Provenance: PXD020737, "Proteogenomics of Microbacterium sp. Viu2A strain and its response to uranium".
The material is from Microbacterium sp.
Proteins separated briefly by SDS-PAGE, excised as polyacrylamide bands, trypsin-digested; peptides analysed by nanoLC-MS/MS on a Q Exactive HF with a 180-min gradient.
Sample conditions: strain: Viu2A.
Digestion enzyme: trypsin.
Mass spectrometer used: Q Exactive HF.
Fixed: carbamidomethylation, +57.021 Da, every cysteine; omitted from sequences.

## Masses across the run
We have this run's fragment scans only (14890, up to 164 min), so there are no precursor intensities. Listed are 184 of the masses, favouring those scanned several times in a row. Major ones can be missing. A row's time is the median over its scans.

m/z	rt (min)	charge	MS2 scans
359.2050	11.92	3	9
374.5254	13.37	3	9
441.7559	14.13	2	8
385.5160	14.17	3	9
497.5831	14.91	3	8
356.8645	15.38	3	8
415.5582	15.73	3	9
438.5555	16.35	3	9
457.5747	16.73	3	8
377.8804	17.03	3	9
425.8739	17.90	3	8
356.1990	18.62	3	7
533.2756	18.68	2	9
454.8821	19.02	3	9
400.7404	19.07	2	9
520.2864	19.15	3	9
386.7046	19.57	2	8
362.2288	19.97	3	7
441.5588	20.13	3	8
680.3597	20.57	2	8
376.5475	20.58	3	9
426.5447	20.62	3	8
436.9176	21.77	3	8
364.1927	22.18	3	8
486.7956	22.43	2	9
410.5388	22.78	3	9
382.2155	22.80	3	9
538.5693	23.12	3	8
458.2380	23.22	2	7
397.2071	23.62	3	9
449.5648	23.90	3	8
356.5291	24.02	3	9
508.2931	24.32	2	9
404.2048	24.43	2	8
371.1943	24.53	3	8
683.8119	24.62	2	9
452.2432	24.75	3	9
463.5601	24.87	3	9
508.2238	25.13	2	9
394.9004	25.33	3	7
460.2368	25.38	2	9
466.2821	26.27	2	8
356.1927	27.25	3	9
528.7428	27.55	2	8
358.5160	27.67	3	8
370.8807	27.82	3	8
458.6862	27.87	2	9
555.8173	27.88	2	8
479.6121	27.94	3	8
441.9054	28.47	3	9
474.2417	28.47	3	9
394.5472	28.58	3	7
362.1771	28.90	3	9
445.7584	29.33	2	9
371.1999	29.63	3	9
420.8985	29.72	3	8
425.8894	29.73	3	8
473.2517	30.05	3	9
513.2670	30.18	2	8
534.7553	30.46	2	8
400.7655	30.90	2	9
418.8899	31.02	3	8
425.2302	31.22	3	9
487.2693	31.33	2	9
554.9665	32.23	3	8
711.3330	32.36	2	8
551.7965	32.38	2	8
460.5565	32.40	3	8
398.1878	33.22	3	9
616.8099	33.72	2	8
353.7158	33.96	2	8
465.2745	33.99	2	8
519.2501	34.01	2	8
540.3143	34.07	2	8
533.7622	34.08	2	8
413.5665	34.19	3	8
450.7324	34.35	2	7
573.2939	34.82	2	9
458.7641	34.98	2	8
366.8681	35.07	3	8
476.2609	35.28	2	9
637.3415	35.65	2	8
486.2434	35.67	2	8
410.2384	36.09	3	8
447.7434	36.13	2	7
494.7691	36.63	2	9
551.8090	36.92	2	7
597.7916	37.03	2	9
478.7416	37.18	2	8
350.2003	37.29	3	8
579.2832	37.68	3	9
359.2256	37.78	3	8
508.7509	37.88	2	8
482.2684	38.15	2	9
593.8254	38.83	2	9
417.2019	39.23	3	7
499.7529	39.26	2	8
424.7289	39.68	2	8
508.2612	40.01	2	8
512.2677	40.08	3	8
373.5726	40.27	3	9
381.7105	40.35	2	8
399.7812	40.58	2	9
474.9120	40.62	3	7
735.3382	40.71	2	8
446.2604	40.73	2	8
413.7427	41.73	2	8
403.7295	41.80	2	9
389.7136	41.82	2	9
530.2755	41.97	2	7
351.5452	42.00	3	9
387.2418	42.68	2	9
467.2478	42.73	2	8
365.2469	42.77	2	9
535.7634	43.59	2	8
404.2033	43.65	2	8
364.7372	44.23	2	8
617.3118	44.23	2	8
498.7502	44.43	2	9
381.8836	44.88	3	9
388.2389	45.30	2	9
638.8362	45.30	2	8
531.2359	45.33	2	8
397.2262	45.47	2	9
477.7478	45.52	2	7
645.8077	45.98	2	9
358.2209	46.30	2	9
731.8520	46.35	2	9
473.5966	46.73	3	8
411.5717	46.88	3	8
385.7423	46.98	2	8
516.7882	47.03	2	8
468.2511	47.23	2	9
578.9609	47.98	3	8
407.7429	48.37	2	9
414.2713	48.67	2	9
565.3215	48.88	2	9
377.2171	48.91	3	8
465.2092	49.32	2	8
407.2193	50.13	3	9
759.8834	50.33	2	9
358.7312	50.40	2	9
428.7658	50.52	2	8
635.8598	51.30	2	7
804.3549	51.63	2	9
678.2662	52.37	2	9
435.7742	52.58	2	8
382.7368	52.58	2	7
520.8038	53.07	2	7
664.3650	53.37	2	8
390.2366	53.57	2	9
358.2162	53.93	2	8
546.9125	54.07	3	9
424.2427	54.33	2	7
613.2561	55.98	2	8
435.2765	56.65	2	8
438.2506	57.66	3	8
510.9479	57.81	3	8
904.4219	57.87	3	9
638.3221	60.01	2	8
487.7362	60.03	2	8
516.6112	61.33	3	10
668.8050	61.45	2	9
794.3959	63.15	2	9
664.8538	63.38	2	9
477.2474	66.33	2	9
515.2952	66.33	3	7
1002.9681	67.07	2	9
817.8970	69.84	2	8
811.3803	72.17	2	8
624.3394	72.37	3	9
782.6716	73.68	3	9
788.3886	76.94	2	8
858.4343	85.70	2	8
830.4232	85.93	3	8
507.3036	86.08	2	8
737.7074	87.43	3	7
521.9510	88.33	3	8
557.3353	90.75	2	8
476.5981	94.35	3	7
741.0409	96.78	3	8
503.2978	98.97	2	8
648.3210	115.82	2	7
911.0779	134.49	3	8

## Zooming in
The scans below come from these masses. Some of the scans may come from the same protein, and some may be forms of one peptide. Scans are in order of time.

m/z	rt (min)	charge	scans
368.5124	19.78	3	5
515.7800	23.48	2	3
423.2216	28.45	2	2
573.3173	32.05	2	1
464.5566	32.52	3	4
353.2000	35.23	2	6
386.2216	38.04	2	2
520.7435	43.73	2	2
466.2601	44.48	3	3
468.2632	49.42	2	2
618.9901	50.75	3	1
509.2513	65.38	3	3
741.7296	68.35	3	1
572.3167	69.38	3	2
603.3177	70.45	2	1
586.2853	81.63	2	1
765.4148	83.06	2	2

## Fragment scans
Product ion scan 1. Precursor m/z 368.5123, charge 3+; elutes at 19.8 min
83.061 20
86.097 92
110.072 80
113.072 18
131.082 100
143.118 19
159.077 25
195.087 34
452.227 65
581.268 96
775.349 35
Top hit: ASGLGHEGGYR (highly likely)
Annotation: L/I immonium at 86.10; H immonium at 110.07; a2 at 131.08; b2 at 159.08; int. GH at 195.09; y4 at 452.23; y5 at 581.27; y7 at 775.35

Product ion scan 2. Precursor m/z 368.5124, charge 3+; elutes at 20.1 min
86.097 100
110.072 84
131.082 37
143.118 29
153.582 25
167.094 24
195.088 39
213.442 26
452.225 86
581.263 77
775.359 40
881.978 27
The same precursor as scan 1 and at about the same time. Shared peaks include scan 1's y4, y5 and y7.
Top hit: ASGLGHEGGYR (highly likely)
Annotation: L/I immonium at 86.10; H immonium at 110.07; a2 at 131.08; int. GH-CO at 167.09; int. GH at 195.09; y4 at 452.23; y5 at 581.26; y7 at 775.36

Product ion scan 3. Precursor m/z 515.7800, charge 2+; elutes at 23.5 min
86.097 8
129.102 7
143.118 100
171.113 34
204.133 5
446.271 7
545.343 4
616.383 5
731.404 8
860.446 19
Top hit: GIEDAVNKGK (almost certain)
Annotation: L/I immonium at 86.10; y1-H2O at 129.10; a2 at 143.12; b2 at 171.11; y2 at 204.13; y4 at 446.27; y5 at 545.34; y6 at 616.38; y7 at 731.40; y8 at 860.45

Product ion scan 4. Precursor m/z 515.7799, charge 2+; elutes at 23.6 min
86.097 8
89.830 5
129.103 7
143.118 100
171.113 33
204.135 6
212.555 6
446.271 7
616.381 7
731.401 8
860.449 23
The same precursor as scan 3 and at about the same time. Shared peaks include that scan's b2, y2, y4, y6, y7 and y8.
Top hit: GIEDAVNKGK (almost certain)
Annotation: L/I immonium at 86.10; y1-H2O at 129.10; a2 at 143.12; b2 at 171.11; y2 at 204.14; y4 at 446.27; y6 at 616.38; y7 at 731.40; y8 at 860.45

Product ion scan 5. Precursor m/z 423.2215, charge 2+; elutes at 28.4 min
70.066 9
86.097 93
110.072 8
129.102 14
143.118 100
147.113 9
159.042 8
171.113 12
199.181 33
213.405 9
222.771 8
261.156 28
Top hit: GIEDAVNK (highly likely)
Annotation: L/I immonium at 86.10; y1-H2O at 129.10; a2 at 143.12; y1 at 147.11; b2 at 171.11; y2 at 261.16

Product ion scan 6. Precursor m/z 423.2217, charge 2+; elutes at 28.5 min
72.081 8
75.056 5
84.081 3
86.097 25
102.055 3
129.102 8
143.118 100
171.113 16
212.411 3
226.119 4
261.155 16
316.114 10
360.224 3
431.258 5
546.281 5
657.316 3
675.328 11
Compared with scan 4, this peptide measures about 185.12 Da lighter. Recurring here: that scan's b2. Moved by the same mass: that scan's y4 to 261.16 (y2 here), y6 to 431.26 (y4 here), y7 to 546.28 (y5 here), y8 to 675.33 (y6 here).
Top hit: GIEDAVNK (almost certain)
Annotation: V immonium at 72.08; K-NH3 immonium at 84.08; L/I immonium at 86.10; E immonium at 102.06; y1-H2O at 129.10; a2 at 143.12; b2 at 171.11; y2 at 261.16; int. EDA at 316.11; y3 at 360.22; y4 at 431.26; y5 at 546.28; y6-H2O at 657.32; y6 at 675.33

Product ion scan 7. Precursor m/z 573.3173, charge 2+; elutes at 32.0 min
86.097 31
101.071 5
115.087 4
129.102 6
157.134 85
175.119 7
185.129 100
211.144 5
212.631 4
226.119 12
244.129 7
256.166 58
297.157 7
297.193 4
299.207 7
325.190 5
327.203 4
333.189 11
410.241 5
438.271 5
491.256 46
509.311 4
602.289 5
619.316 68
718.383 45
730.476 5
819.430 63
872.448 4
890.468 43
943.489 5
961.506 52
Top hit: ALAATVQGTSAR (almost certain)
Annotation: L/I immonium at 86.10; Q immonium at 101.07; a2 at 157.13; y1 at 175.12; b2 at 185.13; int. AAT-H2O at 226.12; int. AAT at 244.13; b3 at 256.17; a4 at 299.21; b4 at 327.20; y3 at 333.19; b5-H2O at 410.24; y5 at 491.26; b6-H2O at 509.31; y6-NH3 at 602.29; y6 at 619.32; y7 at 718.38; y8 at 819.43; y9 at 890.47; y10-H2O at 943.49; y10 at 961.51

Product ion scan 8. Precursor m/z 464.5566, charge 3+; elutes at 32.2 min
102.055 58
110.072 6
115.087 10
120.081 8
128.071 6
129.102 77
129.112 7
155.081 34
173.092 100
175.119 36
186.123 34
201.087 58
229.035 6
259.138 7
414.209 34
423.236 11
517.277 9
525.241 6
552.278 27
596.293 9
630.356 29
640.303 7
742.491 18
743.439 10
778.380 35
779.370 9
Top hit: AEAARDPEEFTR (highly likely)
Annotation: E immonium at 102.06; F immonium at 120.08; R immonium at 129.11; a2 at 173.09; y1 at 175.12; b2 at 201.09; y2-NH3 at 259.14; int. AARD at 414.21; y3 at 423.24; y4 at 552.28; y10^2+ at 596.29; y6 at 778.38

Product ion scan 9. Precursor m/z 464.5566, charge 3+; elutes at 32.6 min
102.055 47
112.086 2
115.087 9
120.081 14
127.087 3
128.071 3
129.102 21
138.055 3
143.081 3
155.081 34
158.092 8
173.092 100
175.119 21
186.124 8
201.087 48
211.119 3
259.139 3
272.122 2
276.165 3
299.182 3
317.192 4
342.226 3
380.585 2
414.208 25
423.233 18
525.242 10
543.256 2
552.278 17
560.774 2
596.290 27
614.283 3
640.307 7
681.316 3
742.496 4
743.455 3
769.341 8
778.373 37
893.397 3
The same precursor as scan 8 and at about the same time. Recurring here: that scan's b2, y1, y3, y4, y6 and y10^2+.
Top hit: AEAARDPEEFTR (almost certain)
Annotation: E immonium at 102.06; R-NH3 immonium at 112.09; int. AA-CO at 115.09; F immonium at 120.08; int. AA at 143.08; y1-NH3 at 158.09; a2 at 173.09; y1 at 175.12; b2 at 201.09; y2-NH3 at 259.14; b3 at 272.12; y2 at 276.17; int. AAR at 299.18; int. AARD at 414.21; y3 at 423.23; y4 at 552.28; y9^2+ at 560.77; y10^2+ at 596.29; b6 at 614.28; y5 at 681.32; y6 at 778.37; y7 at 893.40

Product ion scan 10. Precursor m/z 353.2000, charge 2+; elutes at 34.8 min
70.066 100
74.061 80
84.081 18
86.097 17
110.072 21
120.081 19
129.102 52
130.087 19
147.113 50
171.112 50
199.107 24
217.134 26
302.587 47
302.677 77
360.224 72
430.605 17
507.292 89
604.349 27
Top hit: TPFGGVK (almost certain)
Annotation: P immonium at 70.07; a1 at 74.06; K-NH3 immonium at 84.08; F immonium at 120.08; y1-H2O at 129.10; y1-NH3 at 130.09; y1 at 147.11; a2 at 171.11; b2 at 199.11; y6^2+ at 302.68; y4 at 360.22; y5 at 507.29; y6 at 604.35

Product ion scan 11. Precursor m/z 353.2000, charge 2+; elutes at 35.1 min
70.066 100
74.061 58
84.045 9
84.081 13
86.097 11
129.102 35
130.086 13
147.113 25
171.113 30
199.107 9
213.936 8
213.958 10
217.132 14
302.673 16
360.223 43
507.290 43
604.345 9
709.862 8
The same precursor as scan 10 and at about the same time. Recurring here: that scan's b2, y1, y4, y5, y6 and y6^2+.
Top hit: TPFGGVK (almost certain)
Annotation: P immonium at 70.07; a1 at 74.06; K-NH3 immonium at 84.08; y1-H2O at 129.10; y1-NH3 at 130.09; y1 at 147.11; a2 at 171.11; b2 at 199.11; y6^2+ at 302.67; y4 at 360.22; y5 at 507.29; y6 at 604.35

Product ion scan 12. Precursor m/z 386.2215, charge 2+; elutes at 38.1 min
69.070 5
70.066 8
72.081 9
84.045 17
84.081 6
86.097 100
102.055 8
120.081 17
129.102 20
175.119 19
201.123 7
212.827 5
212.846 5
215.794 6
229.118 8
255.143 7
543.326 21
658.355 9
Top hit: IDGLTPR (more likely than not)
Annotation: P immonium at 70.07; L/I immonium at 86.10; y1 at 175.12; a2 at 201.12; b2 at 229.12; y2-NH3 at 255.14; y5 at 543.33; y6 at 658.36

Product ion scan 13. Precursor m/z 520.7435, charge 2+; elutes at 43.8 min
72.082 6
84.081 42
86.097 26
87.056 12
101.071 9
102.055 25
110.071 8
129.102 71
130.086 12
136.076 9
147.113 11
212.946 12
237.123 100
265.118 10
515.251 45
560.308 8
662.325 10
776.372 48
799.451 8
Top hit: TYNFPENR (highly likely)
Annotation: N immonium at 87.06; E immonium at 102.06; Y immonium at 136.08; a2 at 237.12; b2 at 265.12; y4 at 515.25; y5 at 662.33; y6 at 776.37

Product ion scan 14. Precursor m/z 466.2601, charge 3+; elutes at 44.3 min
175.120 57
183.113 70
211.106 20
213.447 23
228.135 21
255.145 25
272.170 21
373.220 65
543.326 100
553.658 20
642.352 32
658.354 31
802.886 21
Top hit: LNQNRIDGLTPR (almost certain)
Annotation: y1 at 175.12; b2-NH3 at 211.11; b2 at 228.14; y2-NH3 at 255.15; y2 at 272.17; y3 at 373.22; y5 at 543.33; y6 at 658.35

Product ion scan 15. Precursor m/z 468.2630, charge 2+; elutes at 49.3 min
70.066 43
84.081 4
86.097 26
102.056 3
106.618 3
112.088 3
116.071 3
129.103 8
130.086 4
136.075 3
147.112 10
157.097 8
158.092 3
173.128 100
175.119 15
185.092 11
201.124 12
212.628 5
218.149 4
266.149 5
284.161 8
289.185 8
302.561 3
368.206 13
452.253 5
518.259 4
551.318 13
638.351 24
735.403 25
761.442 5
Top hit: SLPSVYAAK (almost certain)
Annotation: P immonium at 70.07; K-NH3 immonium at 84.08; L/I immonium at 86.10; y1-H2O at 129.10; y1-NH3 at 130.09; Y immonium at 136.08; y1 at 147.11; int. PS-CO at 157.10; a2 at 173.13; int. PS at 185.09; b2 at 201.12; y2 at 218.15; int. PSV-H2O at 266.15; int. PSV at 284.16; y3 at 289.19; y7^2+ at 368.21; y4 at 452.25; int. PSVYA at 518.26; y5 at 551.32; y6 at 638.35; y7 at 735.40

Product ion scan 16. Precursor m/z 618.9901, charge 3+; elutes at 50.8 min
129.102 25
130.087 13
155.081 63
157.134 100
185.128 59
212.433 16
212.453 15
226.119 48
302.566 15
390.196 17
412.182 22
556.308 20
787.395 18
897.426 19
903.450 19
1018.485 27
Top hit: IAPGAADKIDEIRDGADK (highly likely)
Annotation: y1-H2O at 129.10; y1-NH3 at 130.09; int. PG at 155.08; a2 at 157.13; b2 at 185.13; int. APG at 226.12; y4 at 390.20; int. PGAAD at 412.18; y15^2+ at 787.40; y8 at 903.45; y9 at 1018.49

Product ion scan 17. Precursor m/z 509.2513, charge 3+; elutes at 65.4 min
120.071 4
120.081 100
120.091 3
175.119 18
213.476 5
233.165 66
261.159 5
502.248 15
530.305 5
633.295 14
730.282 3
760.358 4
Top hit: FIFDSRDDNAAVR (highly likely)
Annotation: F immonium at 120.08; y1 at 175.12; a2 at 233.17; b2 at 261.16; y9^2+ at 502.25; y5 at 530.31; y11^2+ at 633.30; y7 at 760.36

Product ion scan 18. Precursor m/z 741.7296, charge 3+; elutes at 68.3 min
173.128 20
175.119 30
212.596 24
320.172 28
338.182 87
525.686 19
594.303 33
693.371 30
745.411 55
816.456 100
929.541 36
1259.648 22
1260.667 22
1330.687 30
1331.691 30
Top hit: SIHAGQVTVADGSALAAEKLER (highly likely)
Annotation: a2 at 173.13; y1 at 175.12; b3-H2O at 320.17; b3 at 338.18; b6 at 594.30; b7 at 693.37; y6 at 745.41; y7 at 816.46; y8 at 929.54; y12 at 1259.65; y13 at 1330.69; y13 13C at 1331.69

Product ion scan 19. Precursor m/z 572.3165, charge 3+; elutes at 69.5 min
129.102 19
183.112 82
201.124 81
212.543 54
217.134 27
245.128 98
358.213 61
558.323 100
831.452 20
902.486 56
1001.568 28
Top hit: EVQPFLVASSVPEKGK (highly likely)
Annotation: y1-H2O at 129.10; a2 at 201.12; int. PF-CO at 217.13; int. PF at 245.13; int. PFL at 358.21; y5 at 558.32; y8 at 831.45; y9 at 902.49; y10 at 1001.57

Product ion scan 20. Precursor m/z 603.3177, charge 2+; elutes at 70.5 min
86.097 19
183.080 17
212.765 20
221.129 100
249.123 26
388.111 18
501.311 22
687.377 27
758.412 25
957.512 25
Top hit: TFAQAADAALAR (highly likely)
Annotation: L/I immonium at 86.10; a2 at 221.13; b2 at 249.12; y5 at 501.31; y7 at 687.38; y8 at 758.41; y10 at 957.51

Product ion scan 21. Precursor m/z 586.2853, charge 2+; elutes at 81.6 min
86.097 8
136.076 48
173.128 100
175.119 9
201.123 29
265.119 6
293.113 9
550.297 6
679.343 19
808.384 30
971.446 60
Top hit: SIYEEFVER (almost certain)
Annotation: L/I immonium at 86.10; Y immonium at 136.08; a2 at 173.13; y1 at 175.12; b2 at 201.12; int. YE-CO at 265.12; int. YE at 293.11; y4 at 550.30; y5 at 679.34; y6 at 808.38; y7 at 971.45

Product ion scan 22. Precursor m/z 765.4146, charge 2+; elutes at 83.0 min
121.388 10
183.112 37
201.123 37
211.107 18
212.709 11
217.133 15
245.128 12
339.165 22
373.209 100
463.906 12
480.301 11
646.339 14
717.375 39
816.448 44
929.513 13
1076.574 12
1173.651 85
Compared with scan 19, this peptide measures about 185.11 Da lighter. Moved by the same mass: scan 19's y5 to 373.21 (y3 here), y8 to 646.34 (y6 here), y9 to 717.38 (y7 here), y10 to 816.45 (y8 here).
Top hit: EVQPFLVASSVPEK (highly likely)
Annotation: a2 at 201.12; b2-H2O at 211.11; int. PF-CO at 217.13; int. PF at 245.13; b3-H2O at 339.17; y3 at 373.21; y6 at 646.34; y7 at 717.38; y8 at 816.45; y9 at 929.51; y11 at 1173.65

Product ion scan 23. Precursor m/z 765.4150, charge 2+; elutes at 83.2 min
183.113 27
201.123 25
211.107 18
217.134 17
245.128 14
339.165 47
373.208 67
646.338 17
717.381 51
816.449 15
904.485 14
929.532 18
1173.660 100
Same precursor as scan 22 and at about the same time. Recurring here: that scan's y3, y6, y7, y8, y9 and y11.
Top hit: EVQPFLVASSVPEK (highly likely)
Annotation: a2 at 201.12; b2-H2O at 211.11; int. PF-CO at 217.13; int. PF at 245.13; b3-H2O at 339.17; y3 at 373.21; y6 at 646.34; y7 at 717.38; y8 at 816.45; y9 at 929.53; y11 at 1173.66

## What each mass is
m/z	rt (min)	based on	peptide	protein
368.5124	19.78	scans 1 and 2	ASGLGHEGGYR	hpaE
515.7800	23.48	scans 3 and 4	GIEDAVNKGK	Antitoxin (A0A4Y4B5B5)
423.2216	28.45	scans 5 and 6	GIEDAVNK	Antitoxin (A0A4Y4B5B5)
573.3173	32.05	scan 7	ALAATVQGTSAR	MoxR-like ATPase (A0A4Y4B8H6)
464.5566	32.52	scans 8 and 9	AEAARDPEEFTR	hutU
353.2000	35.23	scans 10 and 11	TPFGGVK	hpaE
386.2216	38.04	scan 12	IDGLTPR (uncertain)	secD, if the peptide is right
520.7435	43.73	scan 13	TYNFPENR	prfA
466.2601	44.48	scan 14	LNQNRIDGLTPR	secD
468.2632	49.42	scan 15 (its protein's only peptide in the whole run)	SLPSVYAAK	Probable enoyl-CoA hydratase echA8 (A0A4Y4BAR3) (rests on one peptide)
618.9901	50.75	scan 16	IAPGAADKIDEIRDGADK	Antitoxin (A0A4Y4B5B5)
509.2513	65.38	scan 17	FIFDSRDDNAAVR	Succinate dehydrogenase iron-sulfur subunit (A0ACD4B9V7)
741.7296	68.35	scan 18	SIHAGQVTVADGSALAAEKLER	hutU
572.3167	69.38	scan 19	EVQPFLVASSVPEKGK	Succinate dehydrogenase iron-sulfur subunit (A0ACD4B9V7)
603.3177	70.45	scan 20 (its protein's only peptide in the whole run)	TFAQAADAALAR	proC (rests on one peptide)
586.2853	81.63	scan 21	SIYEEFVER	hpaE
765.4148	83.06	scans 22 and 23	EVQPFLVASSVPEK	Succinate dehydrogenase iron-sulfur subunit (A0ACD4B9V7)

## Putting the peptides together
- Scans 1, 2, 10, 11 and 21: 3 peptides of 5-carboxymethyl-2-hydroxymuconate semialdehyde dehydrogenase (hpaE, A0AAJ6ASF2, Microbacterium maritypicum). These scans cover residues 304-312 and 455-472 of its 499 residues.
- Scans 3, 4, 5, 6 and 16: 3 peptides of Antitoxin (MLI01_03620, A0A4Y4B5B5, Microbacterium maritypicum). These scans cover residues 22-31 and 68-85 of its 90 residues.
- Scans 8, 9 and 18: 2 peptides of Urocanate hydratase (hutU, A0AAJ6ANV2, Microbacterium maritypicum). These scans cover residues 285-296 and 498-519 of its 554 residues.
- Scans 17, 19, 22 and 23: 3 peptides of Succinate dehydrogenase iron-sulfur subunit (NMQ05_06185, A0ACD4B9V7, Microbacterium maritypicum). These scans cover residues 134-149 and 198-210 of its 255 residues.